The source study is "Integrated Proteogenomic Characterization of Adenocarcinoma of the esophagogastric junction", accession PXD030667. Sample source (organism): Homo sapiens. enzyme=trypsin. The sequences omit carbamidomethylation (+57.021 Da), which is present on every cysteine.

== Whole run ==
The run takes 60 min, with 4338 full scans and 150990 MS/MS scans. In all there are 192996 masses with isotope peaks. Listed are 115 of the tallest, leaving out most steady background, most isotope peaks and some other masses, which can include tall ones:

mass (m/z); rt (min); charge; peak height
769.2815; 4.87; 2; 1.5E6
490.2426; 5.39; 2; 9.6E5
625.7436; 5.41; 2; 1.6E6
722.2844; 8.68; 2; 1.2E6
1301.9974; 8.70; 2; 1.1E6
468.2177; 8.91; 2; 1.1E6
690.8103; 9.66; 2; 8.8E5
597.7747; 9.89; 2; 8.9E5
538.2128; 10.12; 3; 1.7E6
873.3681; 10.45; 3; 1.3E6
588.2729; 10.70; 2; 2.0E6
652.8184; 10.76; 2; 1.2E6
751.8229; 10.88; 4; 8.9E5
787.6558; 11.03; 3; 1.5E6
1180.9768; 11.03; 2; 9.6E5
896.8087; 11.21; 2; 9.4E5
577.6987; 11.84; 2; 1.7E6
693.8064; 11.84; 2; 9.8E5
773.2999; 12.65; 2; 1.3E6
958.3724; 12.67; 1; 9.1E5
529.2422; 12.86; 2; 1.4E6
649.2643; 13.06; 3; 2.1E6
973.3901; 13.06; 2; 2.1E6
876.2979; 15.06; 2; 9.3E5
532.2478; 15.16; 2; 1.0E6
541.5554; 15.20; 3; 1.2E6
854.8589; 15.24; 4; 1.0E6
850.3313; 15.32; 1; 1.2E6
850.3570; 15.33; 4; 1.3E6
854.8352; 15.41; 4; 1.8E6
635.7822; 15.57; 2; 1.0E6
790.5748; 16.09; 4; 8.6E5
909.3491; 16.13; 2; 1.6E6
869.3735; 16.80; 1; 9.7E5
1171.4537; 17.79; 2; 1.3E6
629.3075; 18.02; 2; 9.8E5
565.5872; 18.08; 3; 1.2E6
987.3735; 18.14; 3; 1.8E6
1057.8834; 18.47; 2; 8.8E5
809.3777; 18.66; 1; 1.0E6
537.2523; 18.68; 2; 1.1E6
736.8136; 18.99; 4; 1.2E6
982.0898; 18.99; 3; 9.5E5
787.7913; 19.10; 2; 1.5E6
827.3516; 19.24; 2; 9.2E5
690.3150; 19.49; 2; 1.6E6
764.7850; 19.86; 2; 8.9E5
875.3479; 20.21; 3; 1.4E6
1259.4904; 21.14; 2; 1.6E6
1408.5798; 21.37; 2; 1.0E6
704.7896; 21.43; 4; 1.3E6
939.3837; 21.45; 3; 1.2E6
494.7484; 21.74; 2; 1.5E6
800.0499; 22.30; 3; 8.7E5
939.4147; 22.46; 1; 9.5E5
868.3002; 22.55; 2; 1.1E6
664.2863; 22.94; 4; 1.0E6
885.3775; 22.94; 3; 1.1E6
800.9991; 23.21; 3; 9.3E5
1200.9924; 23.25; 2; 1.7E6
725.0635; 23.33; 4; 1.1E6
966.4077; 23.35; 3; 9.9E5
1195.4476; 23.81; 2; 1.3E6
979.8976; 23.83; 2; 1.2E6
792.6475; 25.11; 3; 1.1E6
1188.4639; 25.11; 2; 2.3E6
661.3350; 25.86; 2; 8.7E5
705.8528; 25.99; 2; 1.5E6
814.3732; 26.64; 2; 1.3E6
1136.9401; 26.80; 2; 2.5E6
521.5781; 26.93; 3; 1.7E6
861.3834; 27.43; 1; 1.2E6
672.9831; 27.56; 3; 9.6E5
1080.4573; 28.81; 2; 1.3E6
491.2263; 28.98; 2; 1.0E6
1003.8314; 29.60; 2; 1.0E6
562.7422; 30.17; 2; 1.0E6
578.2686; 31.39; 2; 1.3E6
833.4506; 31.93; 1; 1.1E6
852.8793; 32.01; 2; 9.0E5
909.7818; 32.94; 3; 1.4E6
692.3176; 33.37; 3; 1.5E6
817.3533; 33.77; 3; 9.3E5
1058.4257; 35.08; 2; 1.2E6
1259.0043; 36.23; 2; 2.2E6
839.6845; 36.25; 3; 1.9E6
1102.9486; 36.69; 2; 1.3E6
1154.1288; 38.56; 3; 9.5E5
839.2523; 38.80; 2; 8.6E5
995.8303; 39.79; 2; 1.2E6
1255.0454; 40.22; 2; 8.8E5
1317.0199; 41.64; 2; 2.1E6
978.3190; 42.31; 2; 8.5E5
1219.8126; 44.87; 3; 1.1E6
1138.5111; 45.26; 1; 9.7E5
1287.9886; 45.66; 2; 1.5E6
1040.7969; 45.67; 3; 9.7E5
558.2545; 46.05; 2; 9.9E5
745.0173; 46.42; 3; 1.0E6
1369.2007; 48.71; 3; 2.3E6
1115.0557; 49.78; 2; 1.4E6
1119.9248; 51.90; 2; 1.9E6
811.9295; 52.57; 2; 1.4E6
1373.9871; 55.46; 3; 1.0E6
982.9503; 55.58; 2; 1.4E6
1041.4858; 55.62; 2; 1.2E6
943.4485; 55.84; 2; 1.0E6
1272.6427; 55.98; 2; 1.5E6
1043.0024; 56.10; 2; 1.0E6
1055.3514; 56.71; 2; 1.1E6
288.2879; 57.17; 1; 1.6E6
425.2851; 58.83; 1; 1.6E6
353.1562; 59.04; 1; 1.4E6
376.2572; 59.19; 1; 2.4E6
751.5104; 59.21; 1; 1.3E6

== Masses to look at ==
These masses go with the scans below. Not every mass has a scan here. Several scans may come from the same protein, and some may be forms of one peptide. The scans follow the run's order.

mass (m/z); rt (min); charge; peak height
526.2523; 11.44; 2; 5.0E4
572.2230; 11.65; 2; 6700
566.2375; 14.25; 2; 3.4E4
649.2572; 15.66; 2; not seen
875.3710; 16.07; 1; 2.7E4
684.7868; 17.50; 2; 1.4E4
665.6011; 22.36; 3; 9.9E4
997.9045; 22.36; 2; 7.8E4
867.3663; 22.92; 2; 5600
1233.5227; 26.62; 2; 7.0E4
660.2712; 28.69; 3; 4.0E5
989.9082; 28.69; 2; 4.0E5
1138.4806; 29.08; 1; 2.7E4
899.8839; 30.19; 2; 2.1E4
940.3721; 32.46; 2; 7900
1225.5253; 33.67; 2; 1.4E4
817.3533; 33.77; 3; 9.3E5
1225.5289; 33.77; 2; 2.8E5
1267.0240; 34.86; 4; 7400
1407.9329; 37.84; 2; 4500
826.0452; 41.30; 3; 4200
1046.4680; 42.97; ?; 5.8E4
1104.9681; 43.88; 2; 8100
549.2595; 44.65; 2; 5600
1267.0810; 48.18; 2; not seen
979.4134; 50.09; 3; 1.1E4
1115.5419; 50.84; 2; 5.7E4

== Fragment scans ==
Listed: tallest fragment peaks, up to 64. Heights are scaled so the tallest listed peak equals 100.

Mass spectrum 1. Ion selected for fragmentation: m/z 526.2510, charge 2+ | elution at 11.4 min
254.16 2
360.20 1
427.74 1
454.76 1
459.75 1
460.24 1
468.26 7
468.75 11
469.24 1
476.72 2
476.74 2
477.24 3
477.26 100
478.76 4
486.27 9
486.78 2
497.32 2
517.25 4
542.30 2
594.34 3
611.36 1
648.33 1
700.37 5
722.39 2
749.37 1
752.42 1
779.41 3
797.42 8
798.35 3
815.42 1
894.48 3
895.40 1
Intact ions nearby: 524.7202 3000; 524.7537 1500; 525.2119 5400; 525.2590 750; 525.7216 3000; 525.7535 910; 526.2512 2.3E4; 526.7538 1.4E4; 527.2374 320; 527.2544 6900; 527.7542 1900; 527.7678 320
Identified fragments: y3 +QGR = 360.20 | y7 = 798.35 | y8 +P = 895.40 | b2 +RP = 254.16 | y5-H3PO4 = 542.30 | y7-H3PO4 = 700.37 | y8-H3PO4 = 797.42 | b6-H3PO4 = 594.34 | b7-H3PO4 = 722.39 | b8-H3PO4 = 779.41 | p-H3PO4²⁺ = 477.26 | p-H2O²⁺ = 517.25
Putative peptide: RPSALS(ph)QGR [90%] / RPS(ph)ALSQGR [10%]
These differ only in where the modification sits.
From: Platelet glycoprotein Ib alpha chain (GP1BA, P07359)

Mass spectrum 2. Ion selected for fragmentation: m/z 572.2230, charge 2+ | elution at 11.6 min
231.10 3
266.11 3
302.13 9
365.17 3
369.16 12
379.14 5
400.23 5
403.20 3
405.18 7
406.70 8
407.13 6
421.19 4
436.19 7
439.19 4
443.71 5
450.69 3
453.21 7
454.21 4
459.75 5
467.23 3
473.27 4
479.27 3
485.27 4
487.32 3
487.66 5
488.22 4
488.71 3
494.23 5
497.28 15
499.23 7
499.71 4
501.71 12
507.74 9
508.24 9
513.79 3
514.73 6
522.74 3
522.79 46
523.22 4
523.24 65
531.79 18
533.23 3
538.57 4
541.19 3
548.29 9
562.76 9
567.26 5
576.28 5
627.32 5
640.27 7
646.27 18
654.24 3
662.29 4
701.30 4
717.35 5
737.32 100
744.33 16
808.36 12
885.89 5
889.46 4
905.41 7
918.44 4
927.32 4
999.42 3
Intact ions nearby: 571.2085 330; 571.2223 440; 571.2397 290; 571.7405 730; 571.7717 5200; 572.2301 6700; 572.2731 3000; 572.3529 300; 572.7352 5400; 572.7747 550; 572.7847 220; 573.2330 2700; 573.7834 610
Identified fragments: y3 +PEG = 302.13 | y4 +H = 439.19 | y7 +GSG = 640.27 | y8 +P = 737.32 | y8²⁺ = 369.16 | y9 +A = 808.36 | y10 +P = 905.41 | y10²⁺ = 453.21 | b4 = 407.13 | b9-H3PO4 = 744.33 | p-H3PO4²⁺ = 523.24 | internal PGSGH = 436.19 | internal PAPGSG = 467.23
Putative peptide: AS(ph)PAPGSGHPEG [99%]
From: Mitochondrial import receptor subunit TOM70 (TOMM70, O94826)

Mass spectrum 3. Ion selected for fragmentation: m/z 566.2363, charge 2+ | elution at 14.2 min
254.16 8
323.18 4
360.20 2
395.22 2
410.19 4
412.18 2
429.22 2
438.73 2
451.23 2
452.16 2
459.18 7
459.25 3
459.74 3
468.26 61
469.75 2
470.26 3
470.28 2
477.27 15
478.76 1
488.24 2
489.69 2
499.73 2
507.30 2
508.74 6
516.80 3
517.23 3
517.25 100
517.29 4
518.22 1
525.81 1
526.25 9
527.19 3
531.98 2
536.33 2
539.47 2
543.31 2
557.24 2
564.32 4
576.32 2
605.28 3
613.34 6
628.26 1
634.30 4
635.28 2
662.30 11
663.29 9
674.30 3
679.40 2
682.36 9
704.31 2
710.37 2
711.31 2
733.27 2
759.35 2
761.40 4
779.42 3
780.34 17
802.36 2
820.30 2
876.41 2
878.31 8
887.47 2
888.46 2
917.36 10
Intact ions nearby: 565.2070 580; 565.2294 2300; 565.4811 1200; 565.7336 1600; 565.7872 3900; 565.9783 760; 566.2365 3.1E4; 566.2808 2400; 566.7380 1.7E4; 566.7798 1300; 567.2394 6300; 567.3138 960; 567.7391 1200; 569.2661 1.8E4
Relative to scan 1, the neutral mass is about 79.97 Da heavier. The peaks in common include scan 1's b2 and y3. Moved by the same mass: that scan's y7 to 878.31.
Identified fragments: y3 +QGR = 360.20 | y4 +S(ph) = 527.19 | y6 +AL = 711.31 | y7 +S(ph) = 878.31 | b2 +RP = 254.16 | b5 +S(ph)AL = 605.28 | y4-H3PO4 = 429.22 | y6-H3PO4 = 613.34 | y7-H3PO4 = 780.34 | b3-H3PO4 = 323.18 | b5-H3PO4 = 507.30 | b6-H3PO4 = 674.30 | b7-H3PO4 = 802.36 | p-H3PO4²⁺ = 517.25
Putative peptide: RPS(ph)ALS(ph)QGR [98%]
From: Platelet glycoprotein Ib alpha chain (GP1BA, P07359)

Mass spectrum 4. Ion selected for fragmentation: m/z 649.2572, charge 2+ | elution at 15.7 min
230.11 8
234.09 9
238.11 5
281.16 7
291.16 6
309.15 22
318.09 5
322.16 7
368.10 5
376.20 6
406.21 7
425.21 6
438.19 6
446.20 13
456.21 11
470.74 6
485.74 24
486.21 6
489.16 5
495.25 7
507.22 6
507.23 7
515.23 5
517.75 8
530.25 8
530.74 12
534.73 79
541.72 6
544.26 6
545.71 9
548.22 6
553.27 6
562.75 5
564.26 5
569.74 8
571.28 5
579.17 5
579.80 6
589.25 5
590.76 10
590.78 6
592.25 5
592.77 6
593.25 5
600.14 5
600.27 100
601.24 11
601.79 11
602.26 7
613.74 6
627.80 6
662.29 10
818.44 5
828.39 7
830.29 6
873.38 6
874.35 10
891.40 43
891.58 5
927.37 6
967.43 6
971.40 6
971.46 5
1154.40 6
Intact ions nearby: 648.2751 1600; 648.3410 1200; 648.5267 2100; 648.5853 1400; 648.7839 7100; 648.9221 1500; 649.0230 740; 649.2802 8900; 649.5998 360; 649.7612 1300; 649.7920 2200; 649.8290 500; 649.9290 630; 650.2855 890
Relative to scan 2, this peptide measures about 154.07 Da heavier. Moved by the same mass, divided by the ion's charge: that scan's y3 to 456.21 (y5 here), y8 to 891.40 (y10 here), y8²⁺ to 446.20 (y10²⁺ here), y10²⁺ to 530.25 (y12²⁺ here).
Identified fragments: y3 +GPG = 230.11 | y5 +PE = 456.21 | y10 = 891.40 | y10²⁺ = 446.20 | y12²⁺ +PA = 530.25 | y13²⁺ +S(ph) = 613.74 | y5-H2O = 438.19 | y10-H2O = 873.38 | b4-H3PO4 = 309.15 | b5-H3PO4 = 406.21 | b13-H3PO4²⁺ = 562.75 | p-H3PO4²⁺ = 600.27
Putative peptide: AS(ph)PAPGSGHPEGPG [99%]
From: Mitochondrial import receptor subunit TOM70 (TOMM70, O94826)

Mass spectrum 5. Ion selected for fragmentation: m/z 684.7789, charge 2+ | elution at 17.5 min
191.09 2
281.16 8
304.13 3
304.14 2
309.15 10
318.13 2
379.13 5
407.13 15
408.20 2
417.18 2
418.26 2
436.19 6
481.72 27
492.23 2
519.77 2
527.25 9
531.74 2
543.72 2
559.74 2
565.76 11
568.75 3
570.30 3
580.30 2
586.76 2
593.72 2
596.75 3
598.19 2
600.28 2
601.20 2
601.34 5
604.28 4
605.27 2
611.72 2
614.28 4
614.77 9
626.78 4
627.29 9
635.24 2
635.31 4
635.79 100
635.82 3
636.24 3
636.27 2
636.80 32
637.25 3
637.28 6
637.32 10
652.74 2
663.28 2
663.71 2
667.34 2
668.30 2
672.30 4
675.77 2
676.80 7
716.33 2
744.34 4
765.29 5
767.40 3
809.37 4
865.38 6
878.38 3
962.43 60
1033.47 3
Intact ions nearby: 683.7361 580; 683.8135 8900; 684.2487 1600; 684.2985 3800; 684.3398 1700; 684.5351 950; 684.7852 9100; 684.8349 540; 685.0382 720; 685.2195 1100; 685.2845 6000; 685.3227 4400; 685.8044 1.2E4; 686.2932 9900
Relative to scan 4, this peptide measures about 71.04 Da heavier. Moved by the same mass, divided by the ion's charge: that scan's y5 to 527.25 (y6 here), y10 to 962.43 (y11 here), y10²⁺ to 481.72 (y11²⁺ here), y12²⁺ to 565.76 (y13²⁺ here).
Identified fragments: y6 = 527.25 | y10 = 865.38 | y11 +P = 962.43 | y11²⁺ = 481.72 | y12 +A = 1033.47 | y13²⁺ +P = 565.76 | b4 = 407.13 | y14-H3PO4²⁺ = 600.28 | b4-H3PO4 = 309.15 | b9-H3PO4 = 744.34 | p-H3PO4²⁺ = 635.79 | p-H2O²⁺ = 675.77 | internal PGSGH = 436.19
Putative peptide: AS(ph)PAPGSGHPEGPGA [90%]
From: Mitochondrial import receptor subunit TOM70 (TOMM70, O94826)

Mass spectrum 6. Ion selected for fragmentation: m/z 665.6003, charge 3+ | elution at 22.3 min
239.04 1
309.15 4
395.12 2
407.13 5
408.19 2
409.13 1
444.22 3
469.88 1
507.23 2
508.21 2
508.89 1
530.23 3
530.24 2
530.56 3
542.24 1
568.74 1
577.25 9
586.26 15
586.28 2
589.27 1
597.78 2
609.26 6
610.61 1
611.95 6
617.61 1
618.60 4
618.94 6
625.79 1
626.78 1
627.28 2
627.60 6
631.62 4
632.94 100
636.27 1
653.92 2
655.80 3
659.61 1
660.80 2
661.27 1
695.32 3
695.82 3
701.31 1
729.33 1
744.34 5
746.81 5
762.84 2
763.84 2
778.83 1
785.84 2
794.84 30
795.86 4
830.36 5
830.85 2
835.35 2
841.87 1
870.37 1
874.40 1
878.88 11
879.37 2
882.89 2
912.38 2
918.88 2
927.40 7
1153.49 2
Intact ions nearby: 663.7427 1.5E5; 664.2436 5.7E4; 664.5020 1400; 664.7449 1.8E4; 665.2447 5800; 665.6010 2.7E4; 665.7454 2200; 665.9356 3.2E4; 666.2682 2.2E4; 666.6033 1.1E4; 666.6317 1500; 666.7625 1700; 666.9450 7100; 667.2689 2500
Against scan 5, the neutral mass is about 626.24 Da heavier. The peaks in common include scan 5's b4. Shifted by that mass, divided by the ion's charge: that scan's y6 to 1153.49 (y11 here), y11²⁺ to 794.84 (y16²⁺ here), y13²⁺ to 878.88 (y18²⁺ here).
Identified fragments: y3 +DM(ox)N = 395.12 | y4 +L = 508.21 | y8 = 870.37 | y9 +G = 927.40 | y11 +PE = 1153.49 | y11²⁺ = 577.25 | y16²⁺ = 794.84 | y17²⁺ +A = 830.36 | y18²⁺ +P = 878.88 | y18³⁺ = 586.26 | b2 +AS(ph) = 239.04 | b4 +PA = 407.13 | y11-NH3²⁺ = 568.74 | y16-CH4SO²⁺ = 762.84 | y16-H2O²⁺ = 785.84 | b4-H3PO4 = 309.15 | b9-H3PO4 = 744.34 | b15-H3PO4²⁺ = 626.78 | b16-H3PO4²⁺ = 695.32 | b19-H3PO4²⁺ = 882.89 | p-H3PO4³⁺ = 632.94 | b16-H3PO4²⁺ iso1 = 695.82
Putative peptide: AS(ph)PAPGSGHPEGPGAHLDM(ox)N [99%]
From: Mitochondrial import receptor subunit TOM70 (TOMM70, O94826)

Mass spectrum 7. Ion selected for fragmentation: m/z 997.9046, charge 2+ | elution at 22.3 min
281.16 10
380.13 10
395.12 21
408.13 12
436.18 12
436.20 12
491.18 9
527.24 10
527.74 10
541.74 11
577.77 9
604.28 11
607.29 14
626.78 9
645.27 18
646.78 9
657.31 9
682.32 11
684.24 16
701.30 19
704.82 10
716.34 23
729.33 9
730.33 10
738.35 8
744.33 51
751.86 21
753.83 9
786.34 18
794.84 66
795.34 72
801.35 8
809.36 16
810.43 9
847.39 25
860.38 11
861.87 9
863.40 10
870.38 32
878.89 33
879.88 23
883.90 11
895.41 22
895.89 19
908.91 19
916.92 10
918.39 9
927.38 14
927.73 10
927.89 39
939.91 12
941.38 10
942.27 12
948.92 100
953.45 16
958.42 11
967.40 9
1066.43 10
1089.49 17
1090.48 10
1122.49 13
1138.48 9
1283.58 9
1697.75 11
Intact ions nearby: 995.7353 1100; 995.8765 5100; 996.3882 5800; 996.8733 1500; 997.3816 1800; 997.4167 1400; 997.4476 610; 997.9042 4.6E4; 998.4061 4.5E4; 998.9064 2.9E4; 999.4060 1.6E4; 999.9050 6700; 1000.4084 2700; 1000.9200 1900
Same neutral mass as scan 6, in a different charge state and at about the same time. Recurring here: that scan's y3, y8, y9, y16²⁺ and y18²⁺.
Identified fragments: y3 +DM(ox)N = 395.12 | y5 +HL = 645.27 | y8 +PGA = 870.38 | y9 +G = 927.38 | y16²⁺ = 794.84 | y18²⁺ +PA = 878.89 | y4-NH3 = 491.18 | y9-CH4SO = 863.40 | y11-CH4SO = 1089.49 | y13-CH4SO = 1283.58 | y16-NH3²⁺ = 786.34 | b8-H3PO4 = 607.29 | b9-H3PO4 = 744.33 | b15-H3PO4²⁺ = 626.78 | b17-H3PO4²⁺ = 751.86 | b18-H3PO4²⁺ = 809.36 | p-H3PO4²⁺ = 948.92 | y16²⁺ iso1 = 795.34
Putative peptide: AS(ph)PAPGSGHPEGPGAHLDM(ox)N [90%]
From: Mitochondrial import receptor subunit TOM70 (TOMM70, O94826)

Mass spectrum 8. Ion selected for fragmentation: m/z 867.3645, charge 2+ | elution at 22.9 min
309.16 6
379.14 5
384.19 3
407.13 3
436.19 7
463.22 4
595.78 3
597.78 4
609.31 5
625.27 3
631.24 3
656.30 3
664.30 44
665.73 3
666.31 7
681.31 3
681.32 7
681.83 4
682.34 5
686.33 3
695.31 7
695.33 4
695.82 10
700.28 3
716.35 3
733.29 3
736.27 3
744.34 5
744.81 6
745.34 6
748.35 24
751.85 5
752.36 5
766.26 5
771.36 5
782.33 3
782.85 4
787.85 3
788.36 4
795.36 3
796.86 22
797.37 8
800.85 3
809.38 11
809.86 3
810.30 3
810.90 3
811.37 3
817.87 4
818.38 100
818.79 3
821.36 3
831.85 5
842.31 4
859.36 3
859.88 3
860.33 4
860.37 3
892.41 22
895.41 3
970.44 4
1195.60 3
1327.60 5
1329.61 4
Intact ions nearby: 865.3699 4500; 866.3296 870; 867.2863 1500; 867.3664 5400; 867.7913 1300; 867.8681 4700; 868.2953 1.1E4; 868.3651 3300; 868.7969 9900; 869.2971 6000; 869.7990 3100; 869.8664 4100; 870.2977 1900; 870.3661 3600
Against scan 5, this peptide measures about 365.17 Da heavier. Shared peaks include that scan's b4. Shifted by that mass, divided by the ion's charge: scan 5's y6 to 892.41 (y9 here), y11 to 1327.60 (y14 here), y11²⁺ to 664.30 (y14²⁺ here), y13²⁺ to 748.35 (y16²⁺ here).
Identified fragments: y3 +HLD = 384.19 | y6 +PGA = 609.31 | y7 +G = 666.31 | y8 +E = 795.36 | y9 +P = 892.41 | y14 = 1327.60 | y14²⁺ = 664.30 | y16²⁺ +PA = 748.35 | y17²⁺ +S(ph) = 831.85 | b4 = 407.13 | b9 = 842.31 | b17²⁺ = 800.85 | y17-H3PO4²⁺ = 782.85 | b4-H3PO4 = 309.16 | b6-H3PO4 = 463.22 | b9-H3PO4 = 744.34 | b11-H3PO4 = 970.44 | b16-H3PO4²⁺ = 695.31 | b17-H3PO4²⁺ = 751.85 | a4 = 379.14 | p-H3PO4²⁺ = 818.38 | internal PGSGH = 436.19 | b16-H3PO4²⁺ iso1 = 695.82
Putative peptide: AS(ph)PAPGSGHPEGPGAHLD [99%]
From: Mitochondrial import receptor subunit TOM70 (TOMM70, O94826)

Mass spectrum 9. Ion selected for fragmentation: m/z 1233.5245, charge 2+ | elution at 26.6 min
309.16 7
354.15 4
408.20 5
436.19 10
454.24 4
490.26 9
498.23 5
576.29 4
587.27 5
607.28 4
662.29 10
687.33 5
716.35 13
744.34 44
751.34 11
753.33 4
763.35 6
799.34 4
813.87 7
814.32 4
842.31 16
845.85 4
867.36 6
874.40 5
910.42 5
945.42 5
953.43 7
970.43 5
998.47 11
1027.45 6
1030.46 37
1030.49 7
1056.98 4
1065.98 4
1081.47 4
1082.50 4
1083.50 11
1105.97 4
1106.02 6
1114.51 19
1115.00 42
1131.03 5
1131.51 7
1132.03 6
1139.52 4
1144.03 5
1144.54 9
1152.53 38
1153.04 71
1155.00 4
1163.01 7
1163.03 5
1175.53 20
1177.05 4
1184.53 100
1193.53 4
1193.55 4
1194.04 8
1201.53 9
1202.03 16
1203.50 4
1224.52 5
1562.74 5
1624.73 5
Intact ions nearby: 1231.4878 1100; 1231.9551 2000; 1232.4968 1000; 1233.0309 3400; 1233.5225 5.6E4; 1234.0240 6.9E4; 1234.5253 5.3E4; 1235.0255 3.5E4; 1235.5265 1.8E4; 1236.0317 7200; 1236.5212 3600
Compared with scan 6, this peptide measures about 471.26 Da heavier. Shifted by that mass, divided by the ion's charge: scan 6's y11 to 1624.73 (y15 here), y16²⁺ to 1030.46 (y20²⁺ here), y17²⁺ to 1065.98 (y21²⁺ here), y18²⁺ to 1114.51 (y22²⁺ here).
Identified fragments: y4 = 490.26 | y6 +M(ox)N = 751.34 | y15 = 1624.73 | y18²⁺ +SGH = 953.43 | y20²⁺ +PG = 1030.46 | y21²⁺ +A = 1065.98 | y22²⁺ +P = 1114.51 | b9 = 842.31 | y5-NH3 = 587.27 | y20-CH4SO²⁺ = 998.47 | y21-H2O²⁺ = 1056.98 | b4-H3PO4 = 309.16 | b8-H3PO4 = 607.28 | b9-H3PO4 = 744.34 | b11-H3PO4 = 970.43 | b12-H3PO4 = 1027.45 | a9 = 814.32 | p-H3PO4²⁺ = 1184.53 | p-CH4SO²⁺ = 1201.53 | p-H2O²⁺ = 1224.52 | internal PGSGH = 436.19 | y22²⁺ iso1 = 1115.00 | p-CH4SO²⁺ iso1 = 1202.03
Putative peptide: AS(ph)PAPGSGHPEGPGAHLDM(ox)NSLDR [90%]
From: Mitochondrial import receptor subunit TOM70 (TOMM70, O94826)

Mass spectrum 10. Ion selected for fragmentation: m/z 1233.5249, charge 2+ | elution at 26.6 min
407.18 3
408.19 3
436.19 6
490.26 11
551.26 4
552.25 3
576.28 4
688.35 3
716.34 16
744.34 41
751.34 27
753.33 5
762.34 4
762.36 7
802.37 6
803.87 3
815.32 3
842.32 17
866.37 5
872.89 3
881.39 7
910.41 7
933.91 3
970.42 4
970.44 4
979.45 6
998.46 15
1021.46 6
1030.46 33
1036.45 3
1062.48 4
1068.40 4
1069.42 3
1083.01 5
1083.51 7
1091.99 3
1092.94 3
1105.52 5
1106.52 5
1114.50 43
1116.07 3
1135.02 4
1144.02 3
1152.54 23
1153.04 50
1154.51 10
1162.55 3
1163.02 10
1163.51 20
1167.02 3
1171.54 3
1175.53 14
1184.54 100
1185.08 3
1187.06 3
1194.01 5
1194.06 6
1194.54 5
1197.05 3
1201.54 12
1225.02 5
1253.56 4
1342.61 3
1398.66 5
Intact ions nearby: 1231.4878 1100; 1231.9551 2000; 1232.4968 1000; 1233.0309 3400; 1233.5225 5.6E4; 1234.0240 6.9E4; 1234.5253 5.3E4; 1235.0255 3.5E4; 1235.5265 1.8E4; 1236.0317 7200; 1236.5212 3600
Same precursor as scan 9 and at about the same time. The peaks in common include scan 9's b9, y4, y6, y20²⁺ and y22²⁺.
Identified fragments: y4 = 490.26 | y6 +M(ox)N = 751.34 | y7 +D = 866.37 | y8 +L = 979.45 | y13 = 1398.66 | y16²⁺ +HPE = 881.39 | y20²⁺ = 1030.46 | y22²⁺ +PA = 1114.50 | b9 = 842.32 | b11 +PE = 1068.40 | y7-CH4SO = 802.37 | y15-H2O²⁺ = 803.87 | y16-NH3²⁺ = 872.89 | y20-CH4SO²⁺ = 998.46 | y20-H2O²⁺ = 1021.46 | y22-H2O²⁺ = 1105.52 | b9-H3PO4 = 744.34 | b11-H3PO4 = 970.44 | p-H3PO4²⁺ = 1184.54 | p-NH3²⁺ = 1225.02 | internal PGSGH = 436.19
Putative peptide: AS(ph)PAPGSGHPEGPGAHLDM(ox)NSLDR [90%]
From: Mitochondrial import receptor subunit TOM70 (TOMM70, O94826)

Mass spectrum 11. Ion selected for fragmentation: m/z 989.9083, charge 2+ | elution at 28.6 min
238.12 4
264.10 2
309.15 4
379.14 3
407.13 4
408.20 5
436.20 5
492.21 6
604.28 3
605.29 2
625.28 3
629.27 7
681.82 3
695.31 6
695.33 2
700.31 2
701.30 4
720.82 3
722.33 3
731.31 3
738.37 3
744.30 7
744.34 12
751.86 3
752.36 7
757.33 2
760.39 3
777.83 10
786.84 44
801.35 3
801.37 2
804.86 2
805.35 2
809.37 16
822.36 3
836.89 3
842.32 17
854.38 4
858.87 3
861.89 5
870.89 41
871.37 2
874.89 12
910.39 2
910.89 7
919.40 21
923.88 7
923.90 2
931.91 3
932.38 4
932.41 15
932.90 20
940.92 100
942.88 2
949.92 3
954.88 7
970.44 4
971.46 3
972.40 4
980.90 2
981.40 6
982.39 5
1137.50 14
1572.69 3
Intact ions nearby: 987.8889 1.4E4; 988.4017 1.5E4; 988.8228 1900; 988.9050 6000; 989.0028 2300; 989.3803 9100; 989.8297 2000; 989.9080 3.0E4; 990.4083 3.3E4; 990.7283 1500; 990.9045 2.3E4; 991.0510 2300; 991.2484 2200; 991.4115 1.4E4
Against scan 6, this peptide measures about 15.98 Da lighter. The peaks in common include that scan's b4. Shifted by that mass, divided by the ion's charge: that scan's y8 to 854.38, y11 to 1137.50, y16²⁺ to 786.84, y17²⁺ to 822.36, y18²⁺ to 870.89.
Identified fragments: y2 +MN = 264.10 | y4 +LD = 492.21 | y5 +H = 629.27 | y6 +A = 700.31 | y7 +G = 757.33 | y8 +P = 854.38 | y11 +PEG = 1137.50 | y16 = 1572.69 | y16²⁺ = 786.84 | y17²⁺ +A = 822.36 | y18²⁺ +P = 870.89 | b4 = 407.13 | b9 = 842.32 | b16²⁺ = 744.30 | b19²⁺ +LDM = 923.88 | y14-NH3²⁺ = 701.30 | y16-H2O²⁺ = 777.83 | y18-H2O²⁺ = 861.89 | b3-H3PO4 = 238.12 | b4-H3PO4 = 309.15 | b9-H3PO4 = 744.34 | b11-H3PO4 = 970.44 | b16-H3PO4²⁺ = 695.31 | b17-H3PO4²⁺ = 751.86 | b18-H3PO4²⁺ = 809.37 | b19-H3PO4²⁺ = 874.89 | a4 = 379.14 | p-H3PO4²⁺ = 940.92 | p-H2O²⁺ = 980.90 | p-NH3²⁺ = 981.40 | internal PGSGH = 436.20
Putative peptide: AS(ph)PAPGSGHPEGPGAHLDMN [99%]
From: Mitochondrial import receptor subunit TOM70 (TOMM70, O94826)

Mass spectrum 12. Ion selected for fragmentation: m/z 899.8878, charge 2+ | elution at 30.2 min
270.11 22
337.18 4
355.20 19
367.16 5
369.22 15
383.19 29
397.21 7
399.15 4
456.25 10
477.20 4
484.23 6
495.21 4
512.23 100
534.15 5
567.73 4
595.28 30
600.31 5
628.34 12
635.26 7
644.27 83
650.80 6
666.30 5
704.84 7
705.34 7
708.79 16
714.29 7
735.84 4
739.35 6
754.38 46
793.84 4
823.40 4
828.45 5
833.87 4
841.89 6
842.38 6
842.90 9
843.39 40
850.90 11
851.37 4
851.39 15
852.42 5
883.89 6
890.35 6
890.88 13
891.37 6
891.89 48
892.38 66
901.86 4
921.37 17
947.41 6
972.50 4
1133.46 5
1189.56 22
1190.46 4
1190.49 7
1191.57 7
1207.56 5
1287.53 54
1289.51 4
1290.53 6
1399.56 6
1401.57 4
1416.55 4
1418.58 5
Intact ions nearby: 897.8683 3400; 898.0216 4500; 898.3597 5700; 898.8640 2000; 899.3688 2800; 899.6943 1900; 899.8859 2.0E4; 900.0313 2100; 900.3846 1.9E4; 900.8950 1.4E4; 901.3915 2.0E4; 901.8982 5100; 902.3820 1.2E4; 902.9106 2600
Identified fragments: y3 +PPR = 369.22 | y4 +S = 456.25 | y6 +GS = 600.31 | y8 +PG = 754.38 | y9 +S(ph) = 921.37 | y11 +PD = 1133.46 | y12 +G = 1190.49 | y13 +P = 1287.53 | y13²⁺ = 644.27 | y14 +E = 1416.55 | y14²⁺ = 708.79 | y16²⁺ +GL = 793.84 | y17²⁺ +P = 842.38 | b3 +DPG = 270.11 | b4 +L = 383.19 | b5 +E = 512.23 | b7 +PG = 666.30 | y9-H3PO4 = 823.40 | y13-H3PO4 = 1189.56 | y13-H3PO4²⁺ = 595.28 | y13-H2O²⁺ = 635.26 | y14-NH3 = 1399.56 | b10-H3PO4 = 947.41 | a4 = 355.20 | a5 = 484.23 | p-H3PO4²⁺ = 850.90 | p-H2O²⁺ = 890.88 | p-NH3²⁺ = 891.37 | internal PGPD = 367.16 | internal PGLE = 397.21 | internal PGPDS(ph) = 534.15 | p-H3PO4²⁺ iso1 = 851.39
Putative peptide: DPGLEPGPDS(ph)PGGSSPPR [99%]
From: Piezo-type mechanosensitive ion channel component 1 (PIEZO1, Q92508)

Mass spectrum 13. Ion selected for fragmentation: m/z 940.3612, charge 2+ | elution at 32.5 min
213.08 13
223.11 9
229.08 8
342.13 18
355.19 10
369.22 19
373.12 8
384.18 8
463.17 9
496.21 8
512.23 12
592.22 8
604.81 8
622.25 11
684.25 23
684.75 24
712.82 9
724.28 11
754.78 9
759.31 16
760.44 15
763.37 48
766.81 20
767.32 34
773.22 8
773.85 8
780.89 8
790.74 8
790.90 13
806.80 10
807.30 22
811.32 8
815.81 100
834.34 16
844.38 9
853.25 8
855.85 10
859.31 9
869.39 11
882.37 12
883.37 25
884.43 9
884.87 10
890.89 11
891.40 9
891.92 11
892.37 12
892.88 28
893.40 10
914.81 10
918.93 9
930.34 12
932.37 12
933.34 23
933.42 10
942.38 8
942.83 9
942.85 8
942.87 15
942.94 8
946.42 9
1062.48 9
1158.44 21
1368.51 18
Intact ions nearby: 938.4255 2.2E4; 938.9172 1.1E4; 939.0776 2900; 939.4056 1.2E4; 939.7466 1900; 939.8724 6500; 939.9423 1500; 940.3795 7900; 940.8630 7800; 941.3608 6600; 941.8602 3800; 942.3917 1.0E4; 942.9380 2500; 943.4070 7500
Identified fragments: y3 +PPR = 369.22 | y8 = 834.34 | y13²⁺ = 684.25 | y17²⁺ = 882.37 | b2 +DP = 213.08 | b5 +GLE = 512.23 | b8 +PGP = 763.37 | p-H3PO4²⁺ = 890.89 | y13²⁺ iso1 = 684.75
Putative peptide: DPGLEPGPDS(ph)PGGSS(ph)PPR selected as M+1 [40%] / DPGLEPGPDS(ph)PGGS(ph)SPPR selected as M+1 [5%]
These differ only in where the modification sits.
From: Piezo-type mechanosensitive ion channel component 1 (PIEZO1, Q92508), if the peptide is right

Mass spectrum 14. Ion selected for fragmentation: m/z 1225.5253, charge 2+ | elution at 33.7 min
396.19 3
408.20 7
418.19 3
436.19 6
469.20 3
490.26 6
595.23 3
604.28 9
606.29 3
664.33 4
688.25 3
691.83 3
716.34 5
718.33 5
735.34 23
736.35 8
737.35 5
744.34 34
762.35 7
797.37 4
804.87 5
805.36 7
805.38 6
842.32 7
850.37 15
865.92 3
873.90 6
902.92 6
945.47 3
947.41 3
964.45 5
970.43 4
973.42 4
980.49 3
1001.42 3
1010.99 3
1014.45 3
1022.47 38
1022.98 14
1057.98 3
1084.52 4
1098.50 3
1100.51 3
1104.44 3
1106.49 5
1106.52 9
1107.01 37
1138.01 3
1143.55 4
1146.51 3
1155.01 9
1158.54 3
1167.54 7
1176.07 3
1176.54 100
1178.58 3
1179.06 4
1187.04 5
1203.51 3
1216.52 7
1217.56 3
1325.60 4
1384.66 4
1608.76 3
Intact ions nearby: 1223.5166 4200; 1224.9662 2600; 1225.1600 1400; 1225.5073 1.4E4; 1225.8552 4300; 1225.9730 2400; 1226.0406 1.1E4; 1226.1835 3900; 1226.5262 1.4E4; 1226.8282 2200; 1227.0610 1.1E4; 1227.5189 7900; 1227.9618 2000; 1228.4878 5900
Against scan 9, this peptide measures about 16.00 Da lighter. The peaks in common include scan 9's b9 and y4. Moved by the same mass, divided by the ion's charge: scan 9's y6 to 735.34, y15 to 1608.76, y20²⁺ to 1022.47, y21²⁺ to 1057.98, y22²⁺ to 1106.52.
Identified fragments: y4 = 490.26 | y6 +MN = 735.34 | y7 +D = 850.37 | y9 +HL = 1100.51 | y12 +PGA = 1325.60 | y13²⁺ +G = 691.83 | y15 +PE = 1608.76 | y15²⁺ = 804.87 | y20²⁺ = 1022.47 | y21²⁺ +A = 1057.98 | y22²⁺ +P = 1106.52 | b9 = 842.32 | y6-NH3 = 718.33 | b9-H3PO4 = 744.34 | b11-H3PO4 = 970.43 | p-H3PO4²⁺ = 1176.54 | p-H2O²⁺ = 1216.52 | internal PGSGH = 436.19 | y15²⁺ iso1 = 805.38
Putative peptide: AS(ph)PAPGSGHPEGPGAHLDMNSLDR [90%]
From: Mitochondrial import receptor subunit TOM70 (TOMM70, O94826)

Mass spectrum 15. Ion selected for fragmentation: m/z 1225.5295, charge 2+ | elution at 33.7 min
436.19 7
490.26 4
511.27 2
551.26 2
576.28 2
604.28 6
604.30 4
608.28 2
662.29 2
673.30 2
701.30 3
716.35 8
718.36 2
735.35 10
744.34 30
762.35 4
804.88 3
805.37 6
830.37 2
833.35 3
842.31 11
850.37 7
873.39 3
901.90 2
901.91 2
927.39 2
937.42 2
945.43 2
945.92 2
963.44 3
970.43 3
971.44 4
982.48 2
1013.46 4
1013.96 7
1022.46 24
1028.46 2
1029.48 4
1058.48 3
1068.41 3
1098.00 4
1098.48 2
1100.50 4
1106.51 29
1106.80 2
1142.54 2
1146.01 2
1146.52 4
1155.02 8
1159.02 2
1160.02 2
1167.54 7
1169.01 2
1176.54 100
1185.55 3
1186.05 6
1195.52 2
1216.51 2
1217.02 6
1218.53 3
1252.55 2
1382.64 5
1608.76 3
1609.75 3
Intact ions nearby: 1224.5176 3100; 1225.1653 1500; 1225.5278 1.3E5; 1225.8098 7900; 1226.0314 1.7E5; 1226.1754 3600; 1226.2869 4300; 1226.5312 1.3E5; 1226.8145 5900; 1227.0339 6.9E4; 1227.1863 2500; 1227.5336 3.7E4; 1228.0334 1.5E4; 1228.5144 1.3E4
The same precursor as scan 14 and at about the same time. Shared peaks include scan 14's y4, y6, y7, y9, y15, y15²⁺, y20²⁺ and y22²⁺.
Identified fragments: y4 = 490.26 | y5 +N = 604.30 | y6 +M = 735.35 | y7 +D = 850.37 | y8 +L = 963.44 | y9 +H = 1100.50 | y13 = 1382.64 | y15 +PE = 1608.76 | y15²⁺ = 804.88 | y16²⁺ +H = 873.39 | y17²⁺ +G = 901.91 | y18²⁺ +S = 945.43 | y20²⁺ +PG = 1022.46 | y22²⁺ +PA = 1106.51 | b9 = 842.31 | b11 +PE = 1068.41 | y7-NH3 = 833.35 | y20-H2O²⁺ = 1013.46 | y20-NH3²⁺ = 1013.96 | y22-NH3²⁺ = 1098.00 | b9-H3PO4 = 744.34 | b11-H3PO4 = 970.43 | p-H3PO4²⁺ = 1176.54 | p-H2O²⁺ = 1216.51 | p-NH3²⁺ = 1217.02 | internal PGSGH = 436.19 | y15²⁺ iso1 = 805.37 | y15 iso1 = 1609.75
Putative peptide: AS(ph)PAPGSGHPEGPGAHLDMNSLDR [99%]
From: Mitochondrial import receptor subunit TOM70 (TOMM70, O94826)

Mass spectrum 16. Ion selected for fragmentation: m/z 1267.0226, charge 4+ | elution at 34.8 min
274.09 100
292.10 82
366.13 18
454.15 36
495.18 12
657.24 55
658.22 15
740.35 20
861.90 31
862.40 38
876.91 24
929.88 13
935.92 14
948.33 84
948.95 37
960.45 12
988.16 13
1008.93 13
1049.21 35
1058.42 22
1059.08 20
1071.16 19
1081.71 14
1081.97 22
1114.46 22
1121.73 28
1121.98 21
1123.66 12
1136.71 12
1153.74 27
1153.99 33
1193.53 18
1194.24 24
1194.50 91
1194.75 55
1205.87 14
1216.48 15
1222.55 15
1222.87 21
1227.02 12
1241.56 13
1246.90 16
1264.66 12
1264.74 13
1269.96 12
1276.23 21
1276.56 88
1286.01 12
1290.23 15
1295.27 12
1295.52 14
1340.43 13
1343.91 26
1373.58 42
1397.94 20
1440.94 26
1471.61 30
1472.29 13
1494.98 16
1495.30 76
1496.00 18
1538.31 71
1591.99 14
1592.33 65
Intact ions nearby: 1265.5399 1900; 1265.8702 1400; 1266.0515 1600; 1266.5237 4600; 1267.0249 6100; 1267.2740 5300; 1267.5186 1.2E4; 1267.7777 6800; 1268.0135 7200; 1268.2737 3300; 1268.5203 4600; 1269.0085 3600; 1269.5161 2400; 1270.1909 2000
Identified fragments: no assignments
Putative peptide: unknown

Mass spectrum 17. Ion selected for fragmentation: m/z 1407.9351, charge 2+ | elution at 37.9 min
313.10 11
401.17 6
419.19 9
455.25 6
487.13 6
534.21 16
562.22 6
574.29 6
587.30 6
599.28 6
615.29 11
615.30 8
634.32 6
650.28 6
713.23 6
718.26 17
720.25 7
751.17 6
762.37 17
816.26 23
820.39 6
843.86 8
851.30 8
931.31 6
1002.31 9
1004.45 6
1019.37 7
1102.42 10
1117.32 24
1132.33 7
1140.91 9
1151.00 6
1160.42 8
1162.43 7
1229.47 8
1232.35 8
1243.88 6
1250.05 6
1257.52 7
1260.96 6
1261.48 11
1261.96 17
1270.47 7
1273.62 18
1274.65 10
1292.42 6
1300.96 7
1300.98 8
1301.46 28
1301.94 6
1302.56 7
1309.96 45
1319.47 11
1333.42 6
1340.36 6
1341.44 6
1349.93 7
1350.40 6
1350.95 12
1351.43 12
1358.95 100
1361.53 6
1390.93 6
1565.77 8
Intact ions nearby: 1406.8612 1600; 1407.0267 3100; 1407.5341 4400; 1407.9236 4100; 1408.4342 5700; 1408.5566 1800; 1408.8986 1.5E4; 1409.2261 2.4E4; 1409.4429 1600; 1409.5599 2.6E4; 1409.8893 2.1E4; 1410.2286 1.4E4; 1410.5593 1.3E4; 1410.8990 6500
Identified fragments: y3 +EDR = 419.19 | y4 +D = 534.21 | y8 = 1002.31 | y9 +D = 1117.32 | y10 +D = 1232.35 | y22²⁺ = 1350.40 | b5 = 615.30 | b6 +F = 762.37 | y3-H2O = 401.17 | y6-H3PO4 = 718.26 | y9-H3PO4 = 1019.37 | y22-H3PO4²⁺ = 1301.46 | y22-H2O²⁺ = 1341.44 | b11-NH3 = 1270.47 | b19-H2O²⁺ = 1132.33 | a5 = 587.30 | p-H3PO4²⁺ = 1358.95
Putative peptide: DKEEIFGS(ph)DADS(ph)EDDADS(ph)DDEDR [80%]
From: RNA polymerase II-associated factor 1 homolog (PAF1, Q8N7H5), if the peptide is right

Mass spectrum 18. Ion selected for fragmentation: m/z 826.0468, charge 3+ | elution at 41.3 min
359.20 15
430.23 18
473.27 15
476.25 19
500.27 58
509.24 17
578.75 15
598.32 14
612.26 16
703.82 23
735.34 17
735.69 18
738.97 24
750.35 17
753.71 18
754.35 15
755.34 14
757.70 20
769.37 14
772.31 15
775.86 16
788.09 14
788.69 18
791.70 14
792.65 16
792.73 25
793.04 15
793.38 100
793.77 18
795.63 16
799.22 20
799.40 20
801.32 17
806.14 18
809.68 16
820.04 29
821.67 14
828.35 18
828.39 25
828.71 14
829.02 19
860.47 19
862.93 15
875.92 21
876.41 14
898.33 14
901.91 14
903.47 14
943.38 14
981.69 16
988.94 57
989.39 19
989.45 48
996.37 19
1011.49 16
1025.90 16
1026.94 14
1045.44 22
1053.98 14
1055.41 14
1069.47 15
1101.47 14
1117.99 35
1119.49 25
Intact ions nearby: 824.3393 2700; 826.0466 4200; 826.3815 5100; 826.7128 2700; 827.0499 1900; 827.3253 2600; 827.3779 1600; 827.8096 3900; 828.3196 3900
Identified fragments: y3 +PSR = 359.20 | y17²⁺ = 988.94 | b4 = 500.27 | b15²⁺ = 875.92 | y9-H3PO4²⁺ = 476.25 | p-H3PO4³⁺ = 793.38 | p-H2O³⁺ = 820.04
Putative peptide: IKEEPMEVDIQDSHVS(ph)ISPSR [30%] / IKEEPMEVDIQDSHVSIS(ph)PSR [30%] / IKEEPMEVDIQDS(ph)HVSISPSR [25%]
These differ only in where the modification sits.
From: Zinc finger protein 827 (ZNF827, Q17R98)

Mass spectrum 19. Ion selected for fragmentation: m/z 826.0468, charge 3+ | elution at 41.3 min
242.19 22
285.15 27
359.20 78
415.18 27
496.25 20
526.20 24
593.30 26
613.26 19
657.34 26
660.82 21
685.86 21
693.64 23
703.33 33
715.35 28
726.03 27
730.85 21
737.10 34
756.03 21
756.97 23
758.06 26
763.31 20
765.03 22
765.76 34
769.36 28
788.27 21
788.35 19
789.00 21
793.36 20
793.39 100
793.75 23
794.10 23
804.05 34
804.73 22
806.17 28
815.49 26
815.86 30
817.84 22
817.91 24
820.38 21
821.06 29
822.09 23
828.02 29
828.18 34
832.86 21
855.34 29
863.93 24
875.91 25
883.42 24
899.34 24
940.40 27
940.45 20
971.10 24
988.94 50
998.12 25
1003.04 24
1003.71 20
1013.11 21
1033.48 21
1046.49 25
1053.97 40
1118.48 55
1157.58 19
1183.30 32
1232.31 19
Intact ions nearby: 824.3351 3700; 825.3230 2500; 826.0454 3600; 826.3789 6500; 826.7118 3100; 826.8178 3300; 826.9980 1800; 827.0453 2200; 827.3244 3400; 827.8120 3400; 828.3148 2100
Identified fragments: y3 +PSR = 359.20 | y4 +S(ph) = 526.20 | y12²⁺ = 703.33 | y16²⁺ = 940.40 | y17²⁺ +P = 988.94 | y20³⁺ +KEE = 788.35 | b2 +IK = 242.19 | b15²⁺ = 875.91 | p-H3PO4³⁺ = 793.39 | p-NH3³⁺ = 820.38
Putative peptide: IKEEPMEVDIQDSHVSIS(ph)PSR [75%] / IKEEPMEVDIQDSHVS(ph)ISPSR [10%]
These differ only in where the modification sits.
From: Zinc finger protein 827 (ZNF827, Q17R98)

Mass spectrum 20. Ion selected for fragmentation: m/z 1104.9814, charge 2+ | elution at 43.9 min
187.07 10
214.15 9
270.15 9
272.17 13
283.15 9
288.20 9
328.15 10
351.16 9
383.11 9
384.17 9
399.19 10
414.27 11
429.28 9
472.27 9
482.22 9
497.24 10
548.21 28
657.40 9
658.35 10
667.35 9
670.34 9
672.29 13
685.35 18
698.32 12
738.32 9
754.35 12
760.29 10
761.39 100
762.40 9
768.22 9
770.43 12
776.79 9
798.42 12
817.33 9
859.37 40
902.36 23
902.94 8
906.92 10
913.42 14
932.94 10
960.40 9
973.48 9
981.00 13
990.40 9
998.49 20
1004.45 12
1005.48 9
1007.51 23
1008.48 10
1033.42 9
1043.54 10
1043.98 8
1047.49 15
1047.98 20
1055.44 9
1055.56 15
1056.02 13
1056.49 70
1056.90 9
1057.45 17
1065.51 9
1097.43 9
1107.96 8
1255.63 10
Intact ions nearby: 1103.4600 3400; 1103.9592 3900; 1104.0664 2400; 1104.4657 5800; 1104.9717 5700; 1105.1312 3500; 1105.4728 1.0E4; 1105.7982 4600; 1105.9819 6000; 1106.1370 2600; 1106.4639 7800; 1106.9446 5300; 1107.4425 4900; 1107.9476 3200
Identified fragments: no assignments
Putative peptide: no confident match

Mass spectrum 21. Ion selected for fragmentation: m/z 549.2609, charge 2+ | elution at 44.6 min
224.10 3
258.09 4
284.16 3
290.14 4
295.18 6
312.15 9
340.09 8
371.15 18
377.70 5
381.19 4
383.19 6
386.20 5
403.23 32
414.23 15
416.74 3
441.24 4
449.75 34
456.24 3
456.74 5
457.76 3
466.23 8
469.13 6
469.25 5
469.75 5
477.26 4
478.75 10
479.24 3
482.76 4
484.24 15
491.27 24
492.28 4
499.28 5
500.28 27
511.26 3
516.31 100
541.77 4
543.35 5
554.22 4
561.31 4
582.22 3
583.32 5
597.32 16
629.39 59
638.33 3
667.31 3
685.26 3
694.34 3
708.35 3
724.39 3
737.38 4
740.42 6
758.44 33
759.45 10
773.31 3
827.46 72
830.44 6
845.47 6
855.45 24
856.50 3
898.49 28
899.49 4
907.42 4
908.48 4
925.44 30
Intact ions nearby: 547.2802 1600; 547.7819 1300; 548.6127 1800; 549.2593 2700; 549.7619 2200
Identified fragments: y2 +DR = 290.14 | y3 +L = 403.23 | y4 +L = 516.31 | y5 +L = 629.39 | y6 +E = 758.44 | y7 +S(ph) = 925.44 | b3 +TAS(ph) = 340.09 | b4 +E = 469.13 | b5 +L = 582.22 | y3-NH3 = 386.20 | y4-NH3 = 499.28 | y6-H2O = 740.42 | y7-H3PO4 = 827.46 | y7-H2O = 907.42 | y7-H3PO4²⁺ = 414.23 | y8-H3PO4 = 898.49 | y8-H3PO4²⁺ = 449.75 | b4-H3PO4 = 371.15 | b5-H3PO4 = 484.24 | b6-H3PO4 = 597.32 | a5 = 554.22 | p-H3PO4²⁺ = 500.28
Putative peptide: TAS(ph)ELLLDR [99%]
From: Piezo-type mechanosensitive ion channel component 1 (PIEZO1, Q92508)

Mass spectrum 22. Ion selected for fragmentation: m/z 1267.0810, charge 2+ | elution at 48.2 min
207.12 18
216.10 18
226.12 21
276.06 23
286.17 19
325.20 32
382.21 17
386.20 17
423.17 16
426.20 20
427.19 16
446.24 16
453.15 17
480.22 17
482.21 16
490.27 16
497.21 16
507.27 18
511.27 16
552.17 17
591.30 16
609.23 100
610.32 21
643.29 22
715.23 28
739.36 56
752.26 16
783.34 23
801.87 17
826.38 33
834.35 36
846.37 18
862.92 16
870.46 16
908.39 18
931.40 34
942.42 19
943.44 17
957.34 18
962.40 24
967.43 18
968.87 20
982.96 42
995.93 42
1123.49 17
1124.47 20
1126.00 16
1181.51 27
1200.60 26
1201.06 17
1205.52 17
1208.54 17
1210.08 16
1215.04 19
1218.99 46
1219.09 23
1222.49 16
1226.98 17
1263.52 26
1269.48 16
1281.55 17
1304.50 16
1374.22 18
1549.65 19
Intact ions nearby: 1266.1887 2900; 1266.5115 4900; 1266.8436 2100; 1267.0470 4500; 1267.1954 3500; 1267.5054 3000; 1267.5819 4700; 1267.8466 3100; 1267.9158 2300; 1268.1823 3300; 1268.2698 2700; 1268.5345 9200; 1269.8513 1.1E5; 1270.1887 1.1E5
Identified fragments: no assignments
Putative peptide: unknown

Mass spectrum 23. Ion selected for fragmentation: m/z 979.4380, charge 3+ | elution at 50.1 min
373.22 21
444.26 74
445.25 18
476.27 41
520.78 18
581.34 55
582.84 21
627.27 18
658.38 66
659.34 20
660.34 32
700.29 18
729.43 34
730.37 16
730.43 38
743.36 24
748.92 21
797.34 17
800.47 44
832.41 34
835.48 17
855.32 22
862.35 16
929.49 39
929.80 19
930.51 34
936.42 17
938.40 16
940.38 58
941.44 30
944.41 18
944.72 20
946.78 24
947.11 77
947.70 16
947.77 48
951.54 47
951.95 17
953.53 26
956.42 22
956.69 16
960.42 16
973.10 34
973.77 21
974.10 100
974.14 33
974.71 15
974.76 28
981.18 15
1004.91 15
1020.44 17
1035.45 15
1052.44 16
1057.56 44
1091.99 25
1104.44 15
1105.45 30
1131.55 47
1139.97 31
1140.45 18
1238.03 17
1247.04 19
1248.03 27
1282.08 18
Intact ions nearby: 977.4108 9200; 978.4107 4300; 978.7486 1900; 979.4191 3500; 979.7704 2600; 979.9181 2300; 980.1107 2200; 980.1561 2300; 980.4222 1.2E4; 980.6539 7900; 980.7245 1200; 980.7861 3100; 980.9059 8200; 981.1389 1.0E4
Identified fragments: y3 +PTR = 373.22 | y4 +A = 444.26 | y6 +TL = 658.38 | y7 +A = 729.43 | y8 +A = 800.47 | y9 +E = 929.49 | y10 +Q = 1057.56 | y15²⁺ = 748.92 | y16²⁺ +S(ph) = 832.41 | b15²⁺ = 855.32 | b17²⁺ +GL = 940.38 | b20²⁺ +QEA = 1104.44 | b21²⁺ +A = 1139.97 | b23²⁺ +TL = 1247.04 | y10-NH3²⁺ = 520.78 | b23-H2O²⁺ = 1238.03 | b25-H3PO4²⁺ = 1282.08 | p-H3PO4³⁺ = 946.78 | p-NH3³⁺ = 973.77 | p-H3PO4³⁺ iso1 = 947.11
Putative peptide: ELDDDERDVDAS(ph)PTAGLQEAATLAPTR [85%]
From: Piezo-type mechanosensitive ion channel component 1 (PIEZO1, Q92508)

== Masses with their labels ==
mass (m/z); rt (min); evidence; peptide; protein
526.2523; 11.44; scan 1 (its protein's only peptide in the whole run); RPSALS(ph)QGR (site uncertain); GP1BA (rests on one peptide)
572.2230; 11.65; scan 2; AS(ph)PAPGSGHPEG; TOMM70
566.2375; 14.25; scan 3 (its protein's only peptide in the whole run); RPS(ph)ALS(ph)QGR; GP1BA (rests on one peptide)
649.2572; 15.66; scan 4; AS(ph)PAPGSGHPEGPG; TOMM70
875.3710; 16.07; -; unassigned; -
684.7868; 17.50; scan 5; AS(ph)PAPGSGHPEGPGA; TOMM70
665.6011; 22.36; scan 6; AS(ph)PAPGSGHPEGPGAHLDM(ox)N; TOMM70
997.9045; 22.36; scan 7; AS(ph)PAPGSGHPEGPGAHLDM(ox)N; TOMM70
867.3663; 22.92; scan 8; AS(ph)PAPGSGHPEGPGAHLD; TOMM70
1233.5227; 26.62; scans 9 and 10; AS(ph)PAPGSGHPEGPGAHLDM(ox)NSLDR; TOMM70
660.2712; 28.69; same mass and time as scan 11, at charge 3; AS(ph)PAPGSGHPEGPGAHLDMN; TOMM70
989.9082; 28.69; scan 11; AS(ph)PAPGSGHPEGPGAHLDMN; TOMM70
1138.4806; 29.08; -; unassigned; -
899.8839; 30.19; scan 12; DPGLEPGPDS(ph)PGGSSPPR; PIEZO1
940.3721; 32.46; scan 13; DPGLEPGPDS(ph)PGGSS(ph)PPR selected as M+1 (only a guess); PIEZO1, if the peptide is right
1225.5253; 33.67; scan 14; AS(ph)PAPGSGHPEGPGAHLDMNSLDR; TOMM70
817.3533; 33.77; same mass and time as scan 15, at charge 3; AS(ph)PAPGSGHPEGPGAHLDMNSLDR; TOMM70
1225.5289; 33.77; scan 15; AS(ph)PAPGSGHPEGPGAHLDMNSLDR; TOMM70
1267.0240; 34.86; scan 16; unassigned; -
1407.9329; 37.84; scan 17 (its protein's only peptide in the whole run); DKEEIFGS(ph)DADS(ph)EDDADS(ph)DDEDR (uncertain); PAF1, if the peptide is right (rests on one peptide)
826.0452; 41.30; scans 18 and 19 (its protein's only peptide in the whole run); IKEEPMEVDIQDSHVSIS(ph)PSR (site uncertain); ZNF827 (rests on one peptide)
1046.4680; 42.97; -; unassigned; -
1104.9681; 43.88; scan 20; unassigned; -
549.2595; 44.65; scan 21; TAS(ph)ELLLDR; PIEZO1
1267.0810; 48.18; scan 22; unassigned; -
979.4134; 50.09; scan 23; ELDDDERDVDAS(ph)PTAGLQEAATLAPTR; PIEZO1
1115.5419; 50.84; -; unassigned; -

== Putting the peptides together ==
- Scans 2, 4, 5, 6, 7, 8, 9, 10, 11, 14 and 15: 6 peptides of Mitochondrial import receptor subunit TOM70 (TOMM70, O94826). These scans cover residues 90-113 of its 608 residues.
- Scans 12, 21 and 23: 3 peptides of Piezo-type mechanosensitive ion channel component 1 (PIEZO1, Q92508). These scans cover residues 154-180, 1382-1399 and 1644-1652 of its 2521 residues. Scan 13 may belong here too.